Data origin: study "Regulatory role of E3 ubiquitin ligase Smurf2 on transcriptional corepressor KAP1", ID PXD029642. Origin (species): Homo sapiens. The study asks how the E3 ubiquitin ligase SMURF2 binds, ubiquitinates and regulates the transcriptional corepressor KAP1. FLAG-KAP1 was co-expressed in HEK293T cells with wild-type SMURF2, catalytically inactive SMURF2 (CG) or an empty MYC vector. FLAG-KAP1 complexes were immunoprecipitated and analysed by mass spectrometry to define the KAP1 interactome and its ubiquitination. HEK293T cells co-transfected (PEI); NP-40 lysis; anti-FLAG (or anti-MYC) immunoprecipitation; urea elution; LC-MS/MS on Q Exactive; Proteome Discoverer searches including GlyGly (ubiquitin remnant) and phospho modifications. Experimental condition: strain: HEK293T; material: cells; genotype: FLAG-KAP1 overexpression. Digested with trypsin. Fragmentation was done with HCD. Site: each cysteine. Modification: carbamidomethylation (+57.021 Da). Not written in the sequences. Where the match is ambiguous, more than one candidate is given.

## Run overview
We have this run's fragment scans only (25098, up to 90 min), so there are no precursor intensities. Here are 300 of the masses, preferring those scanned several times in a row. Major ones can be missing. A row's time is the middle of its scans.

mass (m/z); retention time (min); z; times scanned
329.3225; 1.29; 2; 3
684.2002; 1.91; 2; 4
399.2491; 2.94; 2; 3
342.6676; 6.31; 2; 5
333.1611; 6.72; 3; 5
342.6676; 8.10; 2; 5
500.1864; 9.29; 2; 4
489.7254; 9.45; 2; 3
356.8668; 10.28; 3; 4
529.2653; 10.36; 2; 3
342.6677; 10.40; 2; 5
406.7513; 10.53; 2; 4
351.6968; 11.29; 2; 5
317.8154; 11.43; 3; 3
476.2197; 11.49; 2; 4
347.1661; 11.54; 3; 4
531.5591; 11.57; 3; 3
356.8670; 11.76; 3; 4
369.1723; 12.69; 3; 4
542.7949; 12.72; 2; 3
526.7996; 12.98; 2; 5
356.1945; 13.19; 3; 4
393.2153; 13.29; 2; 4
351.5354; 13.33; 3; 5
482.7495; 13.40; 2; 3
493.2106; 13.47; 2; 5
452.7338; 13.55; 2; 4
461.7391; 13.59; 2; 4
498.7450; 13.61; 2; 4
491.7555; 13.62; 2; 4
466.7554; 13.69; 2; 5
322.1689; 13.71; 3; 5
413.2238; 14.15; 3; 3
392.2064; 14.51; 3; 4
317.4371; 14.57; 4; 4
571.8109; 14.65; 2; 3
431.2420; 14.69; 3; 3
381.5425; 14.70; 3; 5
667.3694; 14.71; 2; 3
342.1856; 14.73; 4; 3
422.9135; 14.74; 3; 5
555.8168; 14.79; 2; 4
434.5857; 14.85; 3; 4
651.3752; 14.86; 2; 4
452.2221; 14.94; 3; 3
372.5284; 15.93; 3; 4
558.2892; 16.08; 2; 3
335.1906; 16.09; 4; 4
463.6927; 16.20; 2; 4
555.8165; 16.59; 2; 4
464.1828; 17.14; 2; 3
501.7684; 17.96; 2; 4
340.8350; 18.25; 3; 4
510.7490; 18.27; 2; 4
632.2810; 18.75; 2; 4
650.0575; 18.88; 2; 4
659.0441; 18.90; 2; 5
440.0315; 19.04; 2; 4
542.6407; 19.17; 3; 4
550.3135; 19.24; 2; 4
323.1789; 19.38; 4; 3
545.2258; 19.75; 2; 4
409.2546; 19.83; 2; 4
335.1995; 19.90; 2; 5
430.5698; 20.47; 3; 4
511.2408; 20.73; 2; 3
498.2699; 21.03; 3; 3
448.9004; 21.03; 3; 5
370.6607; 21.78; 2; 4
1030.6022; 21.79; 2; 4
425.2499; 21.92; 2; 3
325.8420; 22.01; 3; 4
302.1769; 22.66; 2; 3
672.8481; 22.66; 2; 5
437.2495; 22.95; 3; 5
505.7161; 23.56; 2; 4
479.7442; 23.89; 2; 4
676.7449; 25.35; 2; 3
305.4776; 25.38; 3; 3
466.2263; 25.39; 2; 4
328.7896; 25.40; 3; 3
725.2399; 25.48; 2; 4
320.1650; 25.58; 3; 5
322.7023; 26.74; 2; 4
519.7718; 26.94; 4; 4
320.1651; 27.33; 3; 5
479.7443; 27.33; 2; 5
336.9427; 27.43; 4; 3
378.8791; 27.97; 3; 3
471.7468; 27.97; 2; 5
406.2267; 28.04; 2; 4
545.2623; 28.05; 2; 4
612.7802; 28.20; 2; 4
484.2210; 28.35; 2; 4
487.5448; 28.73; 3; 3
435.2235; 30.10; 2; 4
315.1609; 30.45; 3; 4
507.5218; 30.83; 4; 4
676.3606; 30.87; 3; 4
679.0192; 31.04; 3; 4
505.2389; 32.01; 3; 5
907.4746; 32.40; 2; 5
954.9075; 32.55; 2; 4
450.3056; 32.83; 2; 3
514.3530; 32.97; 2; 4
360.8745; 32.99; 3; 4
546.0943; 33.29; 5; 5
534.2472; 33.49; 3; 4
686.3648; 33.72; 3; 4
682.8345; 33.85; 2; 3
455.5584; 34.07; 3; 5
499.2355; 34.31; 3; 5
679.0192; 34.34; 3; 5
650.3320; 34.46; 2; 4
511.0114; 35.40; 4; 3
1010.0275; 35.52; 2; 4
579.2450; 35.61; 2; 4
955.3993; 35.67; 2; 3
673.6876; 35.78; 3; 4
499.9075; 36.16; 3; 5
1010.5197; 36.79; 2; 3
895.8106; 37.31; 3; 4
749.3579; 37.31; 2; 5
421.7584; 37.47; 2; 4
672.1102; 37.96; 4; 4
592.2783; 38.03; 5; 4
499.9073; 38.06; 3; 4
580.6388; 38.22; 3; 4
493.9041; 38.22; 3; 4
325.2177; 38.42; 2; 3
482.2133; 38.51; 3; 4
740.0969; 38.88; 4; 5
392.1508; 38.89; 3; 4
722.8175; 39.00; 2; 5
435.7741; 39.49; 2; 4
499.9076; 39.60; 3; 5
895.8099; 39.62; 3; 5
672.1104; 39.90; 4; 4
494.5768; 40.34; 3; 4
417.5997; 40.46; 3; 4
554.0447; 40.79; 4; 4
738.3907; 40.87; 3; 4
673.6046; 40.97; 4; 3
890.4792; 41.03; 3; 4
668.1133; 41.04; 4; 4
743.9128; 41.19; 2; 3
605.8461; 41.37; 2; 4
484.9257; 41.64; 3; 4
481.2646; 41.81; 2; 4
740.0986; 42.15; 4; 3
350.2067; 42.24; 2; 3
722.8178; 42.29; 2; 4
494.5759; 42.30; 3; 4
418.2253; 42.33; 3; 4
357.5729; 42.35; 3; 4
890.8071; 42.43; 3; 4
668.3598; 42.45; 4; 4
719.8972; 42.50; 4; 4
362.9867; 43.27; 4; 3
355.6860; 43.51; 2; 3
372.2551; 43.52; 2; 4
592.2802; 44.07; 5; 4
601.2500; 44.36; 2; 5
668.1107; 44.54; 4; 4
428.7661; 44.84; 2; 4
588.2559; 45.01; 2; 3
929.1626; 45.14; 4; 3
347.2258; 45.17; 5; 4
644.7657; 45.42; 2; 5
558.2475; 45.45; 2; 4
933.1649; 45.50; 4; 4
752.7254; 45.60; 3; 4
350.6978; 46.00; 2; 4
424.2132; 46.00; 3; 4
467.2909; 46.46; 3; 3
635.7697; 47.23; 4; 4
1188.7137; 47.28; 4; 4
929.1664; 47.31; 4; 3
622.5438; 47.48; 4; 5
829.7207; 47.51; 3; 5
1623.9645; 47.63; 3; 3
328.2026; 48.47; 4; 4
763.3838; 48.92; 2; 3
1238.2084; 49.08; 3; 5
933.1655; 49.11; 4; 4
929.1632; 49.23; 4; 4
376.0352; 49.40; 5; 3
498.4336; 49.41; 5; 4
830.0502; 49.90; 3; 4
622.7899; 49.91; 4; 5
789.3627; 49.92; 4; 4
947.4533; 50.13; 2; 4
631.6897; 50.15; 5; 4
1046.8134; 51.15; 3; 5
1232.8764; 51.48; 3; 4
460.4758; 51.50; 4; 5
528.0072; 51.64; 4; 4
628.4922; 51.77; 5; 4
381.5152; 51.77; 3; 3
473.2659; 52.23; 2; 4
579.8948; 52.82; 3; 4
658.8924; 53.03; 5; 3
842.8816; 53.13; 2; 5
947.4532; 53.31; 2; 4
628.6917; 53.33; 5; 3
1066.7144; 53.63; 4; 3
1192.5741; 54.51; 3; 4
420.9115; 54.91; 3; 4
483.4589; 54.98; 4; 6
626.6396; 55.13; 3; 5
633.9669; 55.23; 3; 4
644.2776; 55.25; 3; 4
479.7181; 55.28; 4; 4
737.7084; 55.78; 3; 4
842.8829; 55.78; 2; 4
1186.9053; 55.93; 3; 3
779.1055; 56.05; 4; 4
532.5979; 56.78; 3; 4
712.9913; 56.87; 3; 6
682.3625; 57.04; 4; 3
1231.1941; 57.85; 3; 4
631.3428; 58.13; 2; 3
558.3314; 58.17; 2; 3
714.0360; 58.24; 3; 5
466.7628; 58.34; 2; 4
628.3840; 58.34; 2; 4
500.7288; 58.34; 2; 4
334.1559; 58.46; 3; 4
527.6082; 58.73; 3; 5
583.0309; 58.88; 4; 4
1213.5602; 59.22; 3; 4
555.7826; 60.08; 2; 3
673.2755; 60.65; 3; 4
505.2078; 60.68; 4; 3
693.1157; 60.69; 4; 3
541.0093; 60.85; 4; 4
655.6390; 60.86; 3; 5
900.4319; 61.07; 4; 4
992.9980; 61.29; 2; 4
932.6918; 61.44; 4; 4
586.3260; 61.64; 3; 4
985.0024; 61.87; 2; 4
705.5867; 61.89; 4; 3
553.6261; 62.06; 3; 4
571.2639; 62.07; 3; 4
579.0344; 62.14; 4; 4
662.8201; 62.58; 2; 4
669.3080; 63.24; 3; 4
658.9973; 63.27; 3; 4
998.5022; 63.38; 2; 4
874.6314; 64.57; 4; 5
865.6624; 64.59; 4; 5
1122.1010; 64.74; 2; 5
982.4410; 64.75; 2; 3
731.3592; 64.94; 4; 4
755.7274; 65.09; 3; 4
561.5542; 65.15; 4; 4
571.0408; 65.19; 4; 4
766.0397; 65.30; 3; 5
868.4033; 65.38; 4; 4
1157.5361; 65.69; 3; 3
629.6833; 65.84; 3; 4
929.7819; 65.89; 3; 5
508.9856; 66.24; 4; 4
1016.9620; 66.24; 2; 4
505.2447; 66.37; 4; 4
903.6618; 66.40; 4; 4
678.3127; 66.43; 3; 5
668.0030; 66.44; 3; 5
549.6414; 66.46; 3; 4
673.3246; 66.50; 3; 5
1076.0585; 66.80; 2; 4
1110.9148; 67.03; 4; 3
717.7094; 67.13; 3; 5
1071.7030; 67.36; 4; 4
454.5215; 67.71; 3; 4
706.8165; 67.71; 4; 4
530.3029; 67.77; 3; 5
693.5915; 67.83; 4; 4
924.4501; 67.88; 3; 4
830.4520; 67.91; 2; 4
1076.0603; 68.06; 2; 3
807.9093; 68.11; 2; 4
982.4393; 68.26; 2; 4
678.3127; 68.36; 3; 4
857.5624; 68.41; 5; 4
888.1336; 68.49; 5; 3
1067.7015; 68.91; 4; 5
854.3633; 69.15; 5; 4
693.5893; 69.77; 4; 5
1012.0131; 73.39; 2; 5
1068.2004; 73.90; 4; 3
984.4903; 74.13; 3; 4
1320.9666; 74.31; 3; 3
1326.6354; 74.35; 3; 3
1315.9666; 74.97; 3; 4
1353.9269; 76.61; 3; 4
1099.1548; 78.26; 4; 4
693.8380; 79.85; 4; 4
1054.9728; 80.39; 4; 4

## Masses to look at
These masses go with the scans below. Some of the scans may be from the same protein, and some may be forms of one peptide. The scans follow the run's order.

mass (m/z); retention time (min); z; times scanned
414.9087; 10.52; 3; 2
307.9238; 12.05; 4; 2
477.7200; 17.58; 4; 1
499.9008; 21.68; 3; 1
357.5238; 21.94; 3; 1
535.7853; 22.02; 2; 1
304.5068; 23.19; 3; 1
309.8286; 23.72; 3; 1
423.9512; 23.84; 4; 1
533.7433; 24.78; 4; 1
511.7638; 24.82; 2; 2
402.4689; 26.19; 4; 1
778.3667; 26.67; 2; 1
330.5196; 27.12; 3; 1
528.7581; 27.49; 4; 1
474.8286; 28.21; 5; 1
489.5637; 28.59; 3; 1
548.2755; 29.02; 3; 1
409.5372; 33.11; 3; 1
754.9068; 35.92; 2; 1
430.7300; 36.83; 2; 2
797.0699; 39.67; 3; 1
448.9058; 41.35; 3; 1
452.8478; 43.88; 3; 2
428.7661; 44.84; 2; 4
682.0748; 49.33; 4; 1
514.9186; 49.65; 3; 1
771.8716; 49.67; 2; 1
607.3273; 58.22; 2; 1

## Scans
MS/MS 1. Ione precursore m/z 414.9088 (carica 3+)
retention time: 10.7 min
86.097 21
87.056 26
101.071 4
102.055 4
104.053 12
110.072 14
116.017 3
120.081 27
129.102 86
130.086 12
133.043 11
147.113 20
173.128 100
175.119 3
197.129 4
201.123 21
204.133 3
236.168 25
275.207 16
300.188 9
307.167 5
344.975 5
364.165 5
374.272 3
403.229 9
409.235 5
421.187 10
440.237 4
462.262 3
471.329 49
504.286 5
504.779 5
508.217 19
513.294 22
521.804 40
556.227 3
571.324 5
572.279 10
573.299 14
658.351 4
Best match: SIKQNSNPVKK
Certainty: 0.99
From: Zinc finger protein 184 (ZNF184, Q99676)
Peak assignments: immonium L/I 86.097 | immonium N 87.056 | immonium Q 101.071 | y1-H2O 129.102 | y1-NH3 130.086 | y1 147.113 | a2 173.128 | internal PV 197.129 | b2 201.123 | y4++ 236.168 | y2 275.207 | y3 374.272 | prec-NH3+++ 409.235 | y4 471.329 | y9-NH3++ 513.294 | y9++ 521.804 | b5 571.324 | b6 658.351

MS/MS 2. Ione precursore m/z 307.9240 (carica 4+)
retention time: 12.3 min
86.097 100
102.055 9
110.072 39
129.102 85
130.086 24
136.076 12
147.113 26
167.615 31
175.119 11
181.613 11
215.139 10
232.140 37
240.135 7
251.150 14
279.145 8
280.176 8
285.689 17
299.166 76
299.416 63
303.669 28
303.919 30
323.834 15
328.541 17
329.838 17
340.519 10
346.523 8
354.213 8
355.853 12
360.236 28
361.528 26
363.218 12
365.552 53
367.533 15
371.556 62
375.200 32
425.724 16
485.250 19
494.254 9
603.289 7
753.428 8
Best match: KIHTGERPYK
Certainty: 0.70
Could also be: another sequence or form, 0.30
From: Zinc finger protein 184 (ZNF184, Q99676) (or a close relative), if the peptide is right
Peak assignments: immonium L/I 86.097 | immonium E 102.055 | immonium H 110.072 | y1-H2O 129.102 | y1-NH3 130.086 | immonium Y 136.076 | y1 147.113 | b3-NH3++ 181.613 | internal IH 251.150 | prec-NH3++++ 303.669 | prec-NH3++++ isotope 303.919 | y8+++ 329.838 | b9+++ 361.528 | y9+++ 367.533 | y6++ 375.200 | y7++ 425.724 | y8-H2O++ 485.250 | y8++ 494.254

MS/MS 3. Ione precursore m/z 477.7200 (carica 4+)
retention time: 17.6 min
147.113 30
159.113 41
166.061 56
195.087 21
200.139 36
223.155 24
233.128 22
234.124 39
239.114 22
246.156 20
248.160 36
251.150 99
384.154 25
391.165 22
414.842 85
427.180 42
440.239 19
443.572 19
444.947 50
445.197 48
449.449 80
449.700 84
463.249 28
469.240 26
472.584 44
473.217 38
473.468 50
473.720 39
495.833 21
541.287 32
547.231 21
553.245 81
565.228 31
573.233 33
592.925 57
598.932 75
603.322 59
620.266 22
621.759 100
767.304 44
Best match: IHTGEKPYECKECEK
Certainty: 0.65
Could also be: another sequence or form, 0.35
From: Zinc finger protein 566 (ZNF566, Q969W8) (or a close relative), if the peptide is right
Peak assignments: y1 147.113 | a2 223.155 | b2 251.150 | y9+++ 414.842 | y6++ 427.180 | y14++++ 449.449 | y14++++ isotope 449.700 | prec-H2O++++ 473.217 | prec-NH3++++ 473.468 | prec-NH3++++ isotope 473.720 | y13+++ 553.245 | y4 565.228 | y8++ 573.233 | y14+++ 598.932 | y9++ 621.759

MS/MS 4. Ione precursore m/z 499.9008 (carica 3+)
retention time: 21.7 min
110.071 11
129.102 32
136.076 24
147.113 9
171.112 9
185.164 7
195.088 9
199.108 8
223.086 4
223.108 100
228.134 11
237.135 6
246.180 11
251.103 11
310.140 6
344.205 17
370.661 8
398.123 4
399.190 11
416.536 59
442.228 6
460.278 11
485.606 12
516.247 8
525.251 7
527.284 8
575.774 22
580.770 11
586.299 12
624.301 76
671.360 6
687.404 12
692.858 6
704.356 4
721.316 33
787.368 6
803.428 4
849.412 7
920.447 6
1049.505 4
Best match: SYPTEAKPSECTK
Certainty: 0.99
From: Zinc finger protein 77 (ZNF77, Q15935)
Peak assignments: y1-H2O 129.102 | immonium Y 136.076 | y1 147.113 | internal PT-CO 171.112 | internal PT 199.108 | a2 223.108 | b2 251.103 | internal PTEA 399.190 | y11+++ 416.536 | internal KPSE 442.228 | y9-H2O++ 516.247 | y9++ 525.251 | internal PTEAK 527.284 | y10++ 575.774 | y11++ 624.301 | y6 721.316 | y7 849.412 | y8 920.447 | y9 1049.505

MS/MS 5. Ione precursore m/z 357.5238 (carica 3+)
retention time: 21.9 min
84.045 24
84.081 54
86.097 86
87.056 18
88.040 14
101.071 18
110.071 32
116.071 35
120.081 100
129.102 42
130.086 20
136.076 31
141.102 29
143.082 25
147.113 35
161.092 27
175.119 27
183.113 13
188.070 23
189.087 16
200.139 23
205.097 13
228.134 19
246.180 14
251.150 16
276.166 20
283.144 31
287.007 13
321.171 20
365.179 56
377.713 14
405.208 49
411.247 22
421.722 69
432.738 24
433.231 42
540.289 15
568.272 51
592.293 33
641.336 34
Best match: STQLTEHVR
Certainty: 0.99
From: Zinc finger protein 561 (ZNF561, Q8N587)
Peak assignments: immonium E-H2O 84.045 | immonium L/I 86.097 | immonium Q 101.071 | immonium H 110.071 | a2 161.092 | y1 175.119 | b2 189.087 | y5++ 321.171 | y6++ 377.713 | y3 411.247 | y7-H2O++ 432.738 | y7-NH3++ 433.231 | y4 540.289 | y5 641.336

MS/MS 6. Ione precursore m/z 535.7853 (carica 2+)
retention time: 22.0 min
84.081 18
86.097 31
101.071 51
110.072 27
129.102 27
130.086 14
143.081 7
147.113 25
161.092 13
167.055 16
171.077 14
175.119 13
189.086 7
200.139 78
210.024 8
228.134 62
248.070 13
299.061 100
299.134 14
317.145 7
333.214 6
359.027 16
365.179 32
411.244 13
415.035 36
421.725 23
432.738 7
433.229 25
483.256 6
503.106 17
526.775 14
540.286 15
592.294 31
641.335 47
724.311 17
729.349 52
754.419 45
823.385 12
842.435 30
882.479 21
The same neutral mass as scan 5, at another charge and at about the same time. Recurring here: that scan's b2, y1, y3, y4 and y5.
Best match: STQLTEHVR
Certainty: 0.99
From: Zinc finger protein 561 (ZNF561, Q8N587)
Peak assignments: immonium L/I 86.097 | immonium Q 101.071 | immonium H 110.072 | a2 161.092 | b2-H2O 171.077 | y1 175.119 | b2 189.086 | b3-H2O 299.134 | b3 317.145 | y3 411.244 | y7-H2O++ 432.738 | y7-NH3++ 433.229 | y8-H2O++ 483.256 | prec-H2O++ 526.775 | y4 540.286 | y5 641.335 | y6 754.419 | y7 882.479

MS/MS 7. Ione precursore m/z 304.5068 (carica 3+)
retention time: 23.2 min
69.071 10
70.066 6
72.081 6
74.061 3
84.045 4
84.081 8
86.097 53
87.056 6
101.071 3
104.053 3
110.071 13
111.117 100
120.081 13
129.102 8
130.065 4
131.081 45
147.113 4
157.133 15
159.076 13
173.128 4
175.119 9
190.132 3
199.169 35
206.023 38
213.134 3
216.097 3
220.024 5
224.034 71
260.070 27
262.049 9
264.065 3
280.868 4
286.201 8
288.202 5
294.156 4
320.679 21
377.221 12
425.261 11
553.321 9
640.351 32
Best match: SAISQHLR
Certainty: 0.99
From: Neurotrophin receptor-interacting factor homolog (ZNF274, Q96GC6)
Peak assignments: immonium Q-NH3 84.045 | immonium L/I 86.097 | immonium Q 101.071 | immonium H 110.071 | a2 131.081 | b2 159.076 | y1 175.119 | y3++ 213.134 | y2 288.202 | y5++ 320.679 | y6++ 377.221 | y3 425.261 | y4 553.321 | y5 640.351

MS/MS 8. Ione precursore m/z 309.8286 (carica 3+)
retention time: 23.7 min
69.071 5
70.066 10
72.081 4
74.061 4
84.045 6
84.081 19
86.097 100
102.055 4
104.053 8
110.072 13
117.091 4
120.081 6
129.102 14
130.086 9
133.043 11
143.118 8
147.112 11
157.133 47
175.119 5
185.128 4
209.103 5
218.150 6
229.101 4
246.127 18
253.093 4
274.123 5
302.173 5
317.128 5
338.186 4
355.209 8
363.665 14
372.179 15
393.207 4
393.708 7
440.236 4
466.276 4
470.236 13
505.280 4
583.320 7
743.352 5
Best match: AICLDHAK
Certainty: 0.99
From: Ubiquitin carboxyl-terminal hydrolase 9X (USP9X, Q93008)
Peak assignments: y1++ 74.061 | immonium K-NH3 84.081 | immonium L/I 86.097 | immonium H 110.072 | y1-H2O 129.102 | y1-NH3 130.086 | immonium C(cam) 133.043 | y1 147.112 | a2 157.133 | b2 185.128 | internal HA 209.103 | y2 218.150 | internal IC-CO 246.127 | internal DH 253.093 | internal IC 274.123 | y3-NH3 338.186 | y3 355.209 | y6-NH3++ 363.665 | y6++ 372.179 | b4-H2O 440.236 | y4 470.236 | y5 583.320 | y6 743.352

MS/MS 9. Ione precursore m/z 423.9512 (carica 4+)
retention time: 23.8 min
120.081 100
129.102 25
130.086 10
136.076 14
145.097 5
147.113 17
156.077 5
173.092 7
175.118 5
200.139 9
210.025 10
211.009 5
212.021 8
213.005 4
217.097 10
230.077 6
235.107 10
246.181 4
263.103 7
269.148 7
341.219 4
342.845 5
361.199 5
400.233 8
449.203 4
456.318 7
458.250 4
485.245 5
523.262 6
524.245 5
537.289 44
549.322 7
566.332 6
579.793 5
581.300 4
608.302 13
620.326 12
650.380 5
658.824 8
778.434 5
Best match: FDNTGDQHQIPQRH
Certainty: 0.99
From: Zinc finger protein 77 (ZNF77, Q15935)
Peak assignments: immonium F 120.081 | y1 156.077 | internal DN 230.077 | a2 235.107 | b2 263.103 | y4++ 269.148 | y7++ 458.250 | y4 537.289 | y9++ 579.793 | y10++ 608.302 | y5 650.380 | y11++ 658.824 | y6 778.434

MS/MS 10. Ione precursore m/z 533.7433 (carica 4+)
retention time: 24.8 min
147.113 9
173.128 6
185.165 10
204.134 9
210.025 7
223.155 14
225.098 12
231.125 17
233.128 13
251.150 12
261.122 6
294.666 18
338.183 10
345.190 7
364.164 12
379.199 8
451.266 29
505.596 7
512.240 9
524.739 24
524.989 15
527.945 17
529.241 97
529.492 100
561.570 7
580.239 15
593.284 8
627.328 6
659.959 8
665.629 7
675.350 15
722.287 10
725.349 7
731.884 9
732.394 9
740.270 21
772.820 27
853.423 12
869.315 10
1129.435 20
Best match: HSIIHTGEKPYECSECGK
Certainty: 0.99
From: Zinc finger protein 543 (ZNF543, Q08ER8) (or a close relative)
Peak assignments: y1 147.113 | y2 204.134 | internal IH-CO 223.155 | b2 225.098 | internal PY-CO 233.128 | internal IH 251.150 | internal PY 261.122 | b5++ 294.666 | b3 338.183 | b6++ 345.190 | y3 364.164 | b4 451.266 | prec-H2O++++ 529.241 | prec-NH3++++ 529.492 | y5 580.239 | y17+++ 665.629 | y6 740.270 | y13++ 772.820 | y7 869.315 | y9 1129.435

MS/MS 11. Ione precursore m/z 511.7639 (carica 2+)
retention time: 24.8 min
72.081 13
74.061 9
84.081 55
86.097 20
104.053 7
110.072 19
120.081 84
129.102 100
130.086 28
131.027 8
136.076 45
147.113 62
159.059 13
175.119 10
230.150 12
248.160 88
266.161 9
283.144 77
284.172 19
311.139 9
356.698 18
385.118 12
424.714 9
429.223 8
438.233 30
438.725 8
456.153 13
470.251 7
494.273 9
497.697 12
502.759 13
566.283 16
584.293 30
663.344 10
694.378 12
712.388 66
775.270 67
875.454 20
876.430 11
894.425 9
Best match: FYKNWHK
Certainty: 0.99
From: Large ribosomal subunit protein uL3 (RPL3, P39023)
Peak assignments: immonium K-NH3 84.081 | immonium H 110.072 | immonium F 120.081 | y1-H2O 129.102 | y1-NH3 130.086 | immonium Y 136.076 | y1 147.113 | y2-H2O 266.161 | a2 283.144 | y2 284.172 | b2 311.139 | y5++ 356.698 | internal KNW 429.223 | y6++ 438.233 | y3 470.251 | prec-H2O++ 502.759 | y4-H2O 566.283 | y4 584.293 | y5 712.388 | y6 875.454

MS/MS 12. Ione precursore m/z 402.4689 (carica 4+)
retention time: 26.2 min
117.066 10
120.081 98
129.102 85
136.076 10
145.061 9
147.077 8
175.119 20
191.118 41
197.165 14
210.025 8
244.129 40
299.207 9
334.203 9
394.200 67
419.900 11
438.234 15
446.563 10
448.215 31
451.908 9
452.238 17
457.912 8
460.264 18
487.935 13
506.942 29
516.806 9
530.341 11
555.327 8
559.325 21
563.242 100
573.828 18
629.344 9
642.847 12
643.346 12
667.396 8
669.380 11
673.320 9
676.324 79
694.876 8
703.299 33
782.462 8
Best match: AFNQNIHLTQHKR
Certainty: 0.99
From: Zinc finger protein 184 (ZNF184, Q99676)
Peak assignments: immonium F 120.081 | y1 175.119 | a2 191.118 | y7++ 460.264 | y8++ 516.806 | y9++ 573.828 | y10-NH3++ 629.344 | y5 669.380 | y11++ 694.876 | y6 782.462

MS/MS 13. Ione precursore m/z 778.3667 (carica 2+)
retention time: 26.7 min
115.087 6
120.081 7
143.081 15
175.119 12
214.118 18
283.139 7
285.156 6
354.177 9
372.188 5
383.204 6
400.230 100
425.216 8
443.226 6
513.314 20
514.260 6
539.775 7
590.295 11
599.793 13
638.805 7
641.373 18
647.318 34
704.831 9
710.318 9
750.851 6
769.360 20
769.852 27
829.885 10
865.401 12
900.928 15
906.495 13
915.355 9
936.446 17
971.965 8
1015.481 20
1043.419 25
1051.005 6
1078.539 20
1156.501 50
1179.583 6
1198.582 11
Against scan 9, this peptide measures about 137.06 Da lighter. Shifted by that mass, divided by the ion's charge: that scan's y4 to 400.230 (y3 here), y5 to 513.314 (y4 here), y6 to 641.373 (y5 here), y10++ to 539.775 (y9++ here), y11++ to 590.295 (y10++ here).
Best match: FDNTGDQHQIPQR
Certainty: 0.99
From: Zinc finger protein 77 (ZNF77, Q15935)
Peak assignments: immonium F 120.081 | y1 175.119 | y3-NH3 383.204 | y3 400.230 | y4 513.314 | y9++ 539.775 | y10++ 590.295 | y11-NH3++ 638.805 | y5 641.373 | y11++ 647.318 | y12++ 704.831 | prec-H2O++ 769.360 | prec-NH3++ 769.852 | y7 906.495 | b8 915.355 | b9 1043.419 | y9 1078.539 | b10 1156.501 | y10 1179.583

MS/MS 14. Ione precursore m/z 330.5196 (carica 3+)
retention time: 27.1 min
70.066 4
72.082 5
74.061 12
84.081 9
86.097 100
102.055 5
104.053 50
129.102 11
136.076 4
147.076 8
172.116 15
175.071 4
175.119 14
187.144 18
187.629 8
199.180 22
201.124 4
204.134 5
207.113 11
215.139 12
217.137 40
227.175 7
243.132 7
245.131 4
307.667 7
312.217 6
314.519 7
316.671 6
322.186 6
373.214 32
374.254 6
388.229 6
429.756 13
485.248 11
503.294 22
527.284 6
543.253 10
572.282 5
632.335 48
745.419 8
Best match: MIIEEAKR
Certainty: 0.99
From: T-complex protein 1 subunit epsilon (CCT5, P48643) (or a close relative)
Peak assignments: immonium K-NH3 84.081 | immonium L/I 86.097 | immonium E 102.055 | immonium M 104.053 | y1 175.119 | y3++ 187.629 | internal II-CO 199.180 | internal IE-CO 215.139 | a2 217.137 | internal II 227.175 | internal IE 243.132 | b2 245.131 | y5-H2O++ 307.667 | y5++ 316.671 | y6++ 373.214 | y3 374.254 | y7++ 429.756 | y4 503.294 | y5 632.335 | y6 745.419

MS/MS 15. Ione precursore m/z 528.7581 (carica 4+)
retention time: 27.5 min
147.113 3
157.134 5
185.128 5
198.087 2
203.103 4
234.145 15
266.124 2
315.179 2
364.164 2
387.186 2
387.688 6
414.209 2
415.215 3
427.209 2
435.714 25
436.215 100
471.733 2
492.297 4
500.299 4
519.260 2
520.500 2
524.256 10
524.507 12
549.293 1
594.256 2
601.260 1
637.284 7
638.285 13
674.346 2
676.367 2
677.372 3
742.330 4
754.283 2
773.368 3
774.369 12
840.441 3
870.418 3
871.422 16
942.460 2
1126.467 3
Best match: HQIIHTGAKPFQCTECGK
Certainty: 0.90
From: Zinc finger protein 517 (ZNF517, Q6ZMY9)
Peak assignments: y1 147.113 | b2 266.124 | b5++ 315.179 | y3 364.164 | b4 492.297 | prec-H2O++++ 524.256 | prec-NH3++++ 524.507 | y5 594.256 | y13++ 742.330 | y6 754.283 | b8-H2O 840.441 | y9 1126.467

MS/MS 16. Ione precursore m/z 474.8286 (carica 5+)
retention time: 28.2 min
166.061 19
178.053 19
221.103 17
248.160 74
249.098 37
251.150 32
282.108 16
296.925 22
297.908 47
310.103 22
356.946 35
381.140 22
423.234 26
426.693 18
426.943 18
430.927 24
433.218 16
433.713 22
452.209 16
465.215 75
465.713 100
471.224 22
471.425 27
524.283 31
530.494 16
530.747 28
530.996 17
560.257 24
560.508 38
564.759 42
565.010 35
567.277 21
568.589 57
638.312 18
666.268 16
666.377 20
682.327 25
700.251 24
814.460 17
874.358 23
Best match: IHTGEKPFKCDECDKTFTR via the M+1 peak
Certainty: 0.70
Could also be: another sequence or form, 0.30
From: Zinc finger protein 184 (ZNF184, Q99676), if the peptide is right
Peak assignments: b2 251.150 | y3 423.234 | prec-NH3^5 471.224 | prec-NH3^5 isotope 471.425 | y4 524.283 | y13+++ 568.589 | y10++ 666.268

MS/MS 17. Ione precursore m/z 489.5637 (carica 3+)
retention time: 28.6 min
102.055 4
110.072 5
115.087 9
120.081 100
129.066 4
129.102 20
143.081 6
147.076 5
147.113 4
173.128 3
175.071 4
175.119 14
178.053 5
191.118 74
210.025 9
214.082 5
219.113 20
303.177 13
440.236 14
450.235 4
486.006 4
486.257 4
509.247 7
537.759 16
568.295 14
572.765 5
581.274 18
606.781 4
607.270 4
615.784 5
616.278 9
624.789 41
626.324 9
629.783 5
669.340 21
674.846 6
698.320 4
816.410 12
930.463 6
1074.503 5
Best match: AFSSGSNFTQHQR
Certainty: 0.99
From: Zinc finger protein 566 (ZNF566, Q969W8)
Peak assignments: immonium H 110.072 | immonium F 120.081 | internal SS-CO 147.076 | internal SS 175.071 | y1 175.119 | a2 191.118 | b2 219.113 | y2 303.177 | y3 440.236 | y8++ 509.247 | y9++ 537.759 | y4 568.295 | y10-NH3++ 572.765 | y10++ 581.274 | y11-H2O++ 615.784 | y11-NH3++ 616.278 | y11++ 624.789 | y5 669.340 | y12++ 698.320 | y6 816.410 | y9 1074.503

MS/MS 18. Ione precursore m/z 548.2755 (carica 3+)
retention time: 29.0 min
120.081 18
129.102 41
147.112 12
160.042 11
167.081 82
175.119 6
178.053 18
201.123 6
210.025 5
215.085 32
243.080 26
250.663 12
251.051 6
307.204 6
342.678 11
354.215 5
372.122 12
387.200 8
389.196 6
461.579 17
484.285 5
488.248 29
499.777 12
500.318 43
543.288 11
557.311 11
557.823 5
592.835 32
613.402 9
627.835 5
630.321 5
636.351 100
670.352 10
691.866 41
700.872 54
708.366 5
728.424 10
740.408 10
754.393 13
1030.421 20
Best match: [Gln->pyro-Glu]-QMESAQEKDLPQKK
Certainty: 0.99
From: Neurotrophin receptor-interacting factor homolog (ZNF274, Q96GC6)
Peak assignments: y1-H2O 129.102 | y1 147.112 | a2 215.085 | b2 243.080 | y4++ 250.663 | y5++ 307.204 | internal PQK 354.215 | b3 372.122 | y8-H2O++ 484.285 | y4 500.318 | y9++ 557.311 | y10++ 592.835 | y5 613.402 | y11-NH3++ 627.835 | y11++ 636.351 | y12-H2O++ 691.866 | y12++ 700.872 | y6 728.424 | b9 1030.421

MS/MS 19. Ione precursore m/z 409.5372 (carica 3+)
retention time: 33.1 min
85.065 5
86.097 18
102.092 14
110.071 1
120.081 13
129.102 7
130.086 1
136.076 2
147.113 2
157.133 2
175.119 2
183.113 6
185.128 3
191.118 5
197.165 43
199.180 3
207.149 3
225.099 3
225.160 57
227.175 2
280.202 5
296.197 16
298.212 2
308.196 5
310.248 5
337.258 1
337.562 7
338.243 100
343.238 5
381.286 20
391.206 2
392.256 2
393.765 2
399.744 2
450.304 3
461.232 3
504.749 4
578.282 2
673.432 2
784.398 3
Best match: AFSHAQYFQK
Certainty: 0.90
From: Zinc finger protein 77 (ZNF77, Q15935)
Peak assignments: immonium H 110.071 | immonium F 120.081 | y1-H2O 129.102 | y1-NH3 130.086 | immonium Y 136.076 | y1 147.113 | a2 191.118 | y7++ 461.232 | y8++ 504.749 | y9++ 578.282 | y6 784.398

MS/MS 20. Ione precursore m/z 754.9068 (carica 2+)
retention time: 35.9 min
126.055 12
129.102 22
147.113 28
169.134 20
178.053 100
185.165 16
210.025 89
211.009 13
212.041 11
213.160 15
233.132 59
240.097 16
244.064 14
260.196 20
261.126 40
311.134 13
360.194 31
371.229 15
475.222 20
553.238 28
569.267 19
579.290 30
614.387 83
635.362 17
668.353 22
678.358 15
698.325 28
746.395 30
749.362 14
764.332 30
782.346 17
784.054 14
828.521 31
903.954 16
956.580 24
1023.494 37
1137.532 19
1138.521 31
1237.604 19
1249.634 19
Best match: [Gln->pyro-Glu]-QQANQQTLPKEIK
Certainty: 0.99
From: Zinc finger protein 184 (ZNF184, Q99676)
Peak assignments: y1-H2O 129.102 | y1 147.113 | b2 240.097 | y2 260.196 | b3 311.134 | y3-H2O 371.229 | b5 553.238 | y5 614.387 | y11++ 635.362 | prec-NH3++ 746.395 | b7-H2O 764.332 | b7 782.346 | y7 828.521 | y8 956.580

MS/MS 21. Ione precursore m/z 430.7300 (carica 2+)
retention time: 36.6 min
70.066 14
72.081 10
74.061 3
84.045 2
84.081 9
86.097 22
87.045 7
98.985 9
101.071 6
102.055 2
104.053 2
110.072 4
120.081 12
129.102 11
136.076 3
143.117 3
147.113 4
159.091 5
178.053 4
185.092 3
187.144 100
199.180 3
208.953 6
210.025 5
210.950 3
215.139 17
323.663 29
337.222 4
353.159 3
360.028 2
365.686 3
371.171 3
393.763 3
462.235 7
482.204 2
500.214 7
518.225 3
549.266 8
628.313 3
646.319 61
Best match: TIPSWEK
Certainty: 0.95
From: Zinc finger protein 184 (ZNF184, Q99676)
Peak assignments: immonium P 70.066 | a1 74.061 | immonium E-H2O 84.045 | immonium K-NH3 84.081 | immonium L/I 86.097 | immonium E 102.055 | y1-H2O 129.102 | y1 147.113 | immonium W 159.091 | internal PS 185.092 | a2 187.144 | b2 215.139 | y5++ 323.663 | internal PSW-H2O 353.159 | internal PSW 371.171 | y3 462.235 | internal PSWE 500.214 | y4 549.266 | y5-H2O 628.313 | y5 646.319

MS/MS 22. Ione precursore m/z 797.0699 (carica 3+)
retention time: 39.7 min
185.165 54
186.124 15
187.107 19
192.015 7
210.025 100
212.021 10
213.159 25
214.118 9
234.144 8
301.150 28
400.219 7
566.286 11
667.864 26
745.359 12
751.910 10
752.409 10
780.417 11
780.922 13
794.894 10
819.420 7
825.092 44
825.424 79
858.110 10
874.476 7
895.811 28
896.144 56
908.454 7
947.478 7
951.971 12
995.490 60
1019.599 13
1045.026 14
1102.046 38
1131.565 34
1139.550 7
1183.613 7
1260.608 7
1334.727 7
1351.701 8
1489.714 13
Best match: SVNVSSNLVTQEPSPEETSTKR
Certainty: 0.90
From: Zinc finger protein 184 (ZNF184, Q99676)
Peak assignments: b2 187.107 | b3 301.150 | b4 400.219 | y10++ 566.286 | y13++ 745.359 | y14++ 794.894 | y16++ 908.454 | y8 947.478 | y17++ 951.971 | y18++ 995.490 | y19++ 1045.026 | y20++ 1102.046 | y10 1131.565 | y11 1260.608 | y13 1489.714

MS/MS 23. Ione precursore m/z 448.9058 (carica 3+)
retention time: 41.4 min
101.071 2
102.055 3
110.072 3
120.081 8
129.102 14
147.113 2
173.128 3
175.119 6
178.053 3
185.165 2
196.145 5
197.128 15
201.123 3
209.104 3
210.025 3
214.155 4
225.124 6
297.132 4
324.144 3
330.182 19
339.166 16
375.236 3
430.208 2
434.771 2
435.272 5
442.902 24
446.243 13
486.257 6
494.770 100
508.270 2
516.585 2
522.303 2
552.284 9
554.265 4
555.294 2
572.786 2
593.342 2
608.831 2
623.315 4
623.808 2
Best match: QLDPGQRDLFR
Certainty: 0.99
From: Zinc finger protein 184 (ZNF184, Q99676)
Peak assignments: a1 101.071 | immonium F 120.081 | y1 175.119 | a2 214.155 | b2-NH3 225.124 | y8+++ 330.182 | b3-H2O 339.166 | y3 435.272 | prec-H2O+++ 442.902 | y7++ 446.243 | y8-NH3++ 486.257 | y8++ 494.770 | y9++ 552.284 | internal PGQRD 554.265 | y10++ 608.831

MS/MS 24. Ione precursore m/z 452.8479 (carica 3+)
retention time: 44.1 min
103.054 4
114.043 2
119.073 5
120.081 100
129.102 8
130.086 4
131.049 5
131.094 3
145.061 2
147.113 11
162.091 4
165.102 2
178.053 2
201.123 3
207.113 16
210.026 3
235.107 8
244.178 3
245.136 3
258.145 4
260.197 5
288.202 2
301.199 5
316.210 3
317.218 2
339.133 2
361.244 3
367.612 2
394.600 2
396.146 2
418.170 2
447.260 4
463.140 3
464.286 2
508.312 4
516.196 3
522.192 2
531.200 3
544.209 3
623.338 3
Best match: unknown

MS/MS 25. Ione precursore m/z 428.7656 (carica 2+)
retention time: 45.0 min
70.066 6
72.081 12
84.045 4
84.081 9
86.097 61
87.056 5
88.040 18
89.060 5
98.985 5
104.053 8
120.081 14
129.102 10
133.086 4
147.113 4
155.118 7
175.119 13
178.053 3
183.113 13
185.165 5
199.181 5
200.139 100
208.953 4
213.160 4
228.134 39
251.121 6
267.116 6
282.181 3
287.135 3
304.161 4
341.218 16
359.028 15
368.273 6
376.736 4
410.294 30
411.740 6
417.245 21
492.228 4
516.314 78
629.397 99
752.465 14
Best match: NIIQQLK
Certainty: 0.15
Could also be: NILQQIK, 0.15; another sequence or form, 0.70
The sequence fits with Ile and with Leu.
From: RING finger protein 214 (RNF214, Q8ND24) (or a close relative), if the peptide is right
Peak assignments under the best match: immonium Q-NH3 84.045 | immonium K-NH3 84.081 | immonium L/I 86.097 | a1 87.056 | y1-H2O 129.102 | y1 147.113 | a2 200.139 | b2 228.134 | b3 341.218 | y4 516.314 | y5 629.397

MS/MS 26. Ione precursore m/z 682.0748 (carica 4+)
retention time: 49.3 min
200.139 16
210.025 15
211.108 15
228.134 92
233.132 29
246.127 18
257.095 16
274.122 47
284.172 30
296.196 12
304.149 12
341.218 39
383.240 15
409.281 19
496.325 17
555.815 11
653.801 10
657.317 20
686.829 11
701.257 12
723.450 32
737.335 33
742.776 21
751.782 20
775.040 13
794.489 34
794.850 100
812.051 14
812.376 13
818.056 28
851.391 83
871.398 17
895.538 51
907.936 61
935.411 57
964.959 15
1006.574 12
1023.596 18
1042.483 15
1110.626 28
Best match: LCESNEGHQCGETLSQTANLLVHK
Certainty: 0.99
From: Zinc finger protein 77 (ZNF77, Q15935)
Peak assignments: a2 246.127 | b2 274.122 | y2 284.172 | internal NLL 341.218 | y3 383.240 | y4 496.325 | y10++ 555.815 | y23++++ 653.801 | b12++ 701.257 | y6 723.450 | b13-H2O++ 742.776 | b13++ 751.782 | y21+++ 775.040 | y7 794.489 | y22+++ 818.056 | y23+++ 871.398 | y8 895.538 | y9-NH3 1006.574 | y9 1023.596 | y10 1110.626

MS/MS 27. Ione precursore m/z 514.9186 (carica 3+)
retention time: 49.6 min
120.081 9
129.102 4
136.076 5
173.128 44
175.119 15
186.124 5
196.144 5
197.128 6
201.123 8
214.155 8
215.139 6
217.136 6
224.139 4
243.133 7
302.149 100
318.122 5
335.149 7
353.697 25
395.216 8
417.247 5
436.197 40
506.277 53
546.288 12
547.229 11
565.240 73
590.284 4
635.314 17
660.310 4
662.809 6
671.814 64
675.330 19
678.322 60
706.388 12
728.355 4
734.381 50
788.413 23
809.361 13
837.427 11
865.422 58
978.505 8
Best match: SLYRDVMLETCR
Certainty: 0.99
From: Zinc finger protein 77 (ZNF77, Q15935)
Peak assignments: immonium Y 136.076 | a2 173.128 | y1 175.119 | b2 201.123 | internal LE-CO 215.139 | internal LE 243.133 | y2-NH3 318.122 | y2 335.149 | y3 436.197 | y4-H2O 547.229 | y4 565.240 | y9++ 590.284 | b5 635.314 | y5-H2O 660.310 | y10-H2O++ 662.809 | y10++ 671.814 | y5 678.322 | a6 706.388 | y11++ 728.355 | b6 734.381 | y6 809.361 | a7 837.427 | b7 865.422 | b8 978.505

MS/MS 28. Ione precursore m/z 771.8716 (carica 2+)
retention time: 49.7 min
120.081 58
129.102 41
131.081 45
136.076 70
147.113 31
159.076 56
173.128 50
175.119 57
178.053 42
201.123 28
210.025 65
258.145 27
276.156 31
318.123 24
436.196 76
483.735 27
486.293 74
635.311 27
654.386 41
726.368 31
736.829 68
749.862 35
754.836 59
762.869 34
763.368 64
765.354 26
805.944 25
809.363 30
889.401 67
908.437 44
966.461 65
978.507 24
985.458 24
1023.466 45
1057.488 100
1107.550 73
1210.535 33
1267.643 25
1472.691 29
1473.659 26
Same neutral mass as scan 27, in a different charge state and at about the same time. The peaks in common include scan 27's b2, b5, b8, y1, y3 and y6.
Best match: SLYRDVMLETCR
Certainty: 0.99
From: Zinc finger protein 77 (ZNF77, Q15935)
Peak assignments: immonium Y 136.076 | a2 173.128 | y1 175.119 | b2 201.123 | y2-NH3 318.123 | y3 436.196 | b5 635.311 | prec-H2O++ 762.869 | y6 809.363 | y7 908.437 | b8 978.507 | y8 1023.466 | b9 1107.550

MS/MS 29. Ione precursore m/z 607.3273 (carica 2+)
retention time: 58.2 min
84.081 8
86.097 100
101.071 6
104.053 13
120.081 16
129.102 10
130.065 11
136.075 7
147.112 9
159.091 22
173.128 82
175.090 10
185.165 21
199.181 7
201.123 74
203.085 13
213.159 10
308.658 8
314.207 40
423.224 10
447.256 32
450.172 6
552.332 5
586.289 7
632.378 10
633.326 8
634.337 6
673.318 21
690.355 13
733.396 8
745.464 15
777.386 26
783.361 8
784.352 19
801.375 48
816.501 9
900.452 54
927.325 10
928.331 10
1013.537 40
Best match: SLLVQSYFEK
Certainty: 0.99
From: Zinc finger protein 100 (ZNF100, Q8IYN0)
Peak assignments: immonium K-NH3 84.081 | immonium L/I 86.097 | immonium Q 101.071 | immonium F 120.081 | y1-H2O 129.102 | immonium Y 136.075 | y1 147.112 | a2 173.128 | internal LV-CO 185.165 | b2 201.123 | internal LV 213.159 | b3 314.207 | y3 423.224 | y4 586.289 | y5 673.318 | y6-H2O 783.361 | y6-NH3 784.352 | y6 801.375 | y7 900.452 | y8 1013.537

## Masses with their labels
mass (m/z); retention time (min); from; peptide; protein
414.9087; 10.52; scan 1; SIKQNSNPVKK; ZNF184
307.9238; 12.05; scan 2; KIHTGERPYK (uncertain); ZNF184 (or a close relative), if the peptide is right
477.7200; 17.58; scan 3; IHTGEKPYECKECEK (uncertain); ZNF566 (or a close relative), if the peptide is right
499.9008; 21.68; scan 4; SYPTEAKPSECTK; ZNF77
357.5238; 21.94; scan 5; STQLTEHVR; ZNF561
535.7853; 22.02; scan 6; STQLTEHVR; ZNF561
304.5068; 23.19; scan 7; SAISQHLR; ZNF274
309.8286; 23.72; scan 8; AICLDHAK; USP9X
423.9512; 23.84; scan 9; FDNTGDQHQIPQRH; ZNF77
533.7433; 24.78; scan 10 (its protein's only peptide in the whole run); HSIIHTGEKPYECSECGK; ZNF543 (or a close relative) (rests on one peptide)
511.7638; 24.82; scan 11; FYKNWHK; RPL3
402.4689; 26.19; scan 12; AFNQNIHLTQHKR; ZNF184
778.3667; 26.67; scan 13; FDNTGDQHQIPQR; ZNF77
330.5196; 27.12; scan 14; MIIEEAKR; CCT5 (or a close relative)
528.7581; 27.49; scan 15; HQIIHTGAKPFQCTECGK; ZNF517
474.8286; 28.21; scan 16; IHTGEKPFKCDECDKTFTR via the M+1 peak (uncertain); ZNF184, if the peptide is right
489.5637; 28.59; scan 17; AFSSGSNFTQHQR; ZNF566
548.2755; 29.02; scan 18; [Gln->pyro-Glu]-QMESAQEKDLPQKK; ZNF274
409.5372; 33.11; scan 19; AFSHAQYFQK; ZNF77
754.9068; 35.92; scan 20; [Gln->pyro-Glu]-QQANQQTLPKEIK; ZNF184
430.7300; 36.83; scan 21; TIPSWEK; ZNF184
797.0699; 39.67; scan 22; SVNVSSNLVTQEPSPEETSTKR; ZNF184
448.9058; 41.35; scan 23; QLDPGQRDLFR; ZNF184
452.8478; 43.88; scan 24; unknown; -
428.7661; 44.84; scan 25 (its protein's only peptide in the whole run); NIIQQLK (only a guess); RNF214 (or a close relative), if the peptide is right (rests on one peptide)
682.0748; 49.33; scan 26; LCESNEGHQCGETLSQTANLLVHK; ZNF77
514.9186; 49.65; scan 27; SLYRDVMLETCR; ZNF77
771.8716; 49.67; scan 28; SLYRDVMLETCR; ZNF77
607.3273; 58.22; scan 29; SLLVQSYFEK; ZNF100

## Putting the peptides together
- Scans 1, 12, 20, 21, 22 and 23: 6 peptides of Zinc finger protein 184 (ZNF184, Q99676). These scans cover residues 44-54, 153-165, 170-176, 186-218 and 594-606 of its 751 residues. Scans 2 and 16 may belong here too.
- Scans 4, 9, 13, 19, 26, 27 and 28: 6 peptides of Zinc finger protein 77 (ZNF77, Q15935). These scans cover residues 27-38, 89-102, 110-146 and 472-481 of its 545 residues.
- Scans 7 and 18: 2 peptides of Neurotrophin receptor-interacting factor homolog (ZNF274, Q96GC6). These scans cover residues 385-398 and 576-583 of its 653 residues.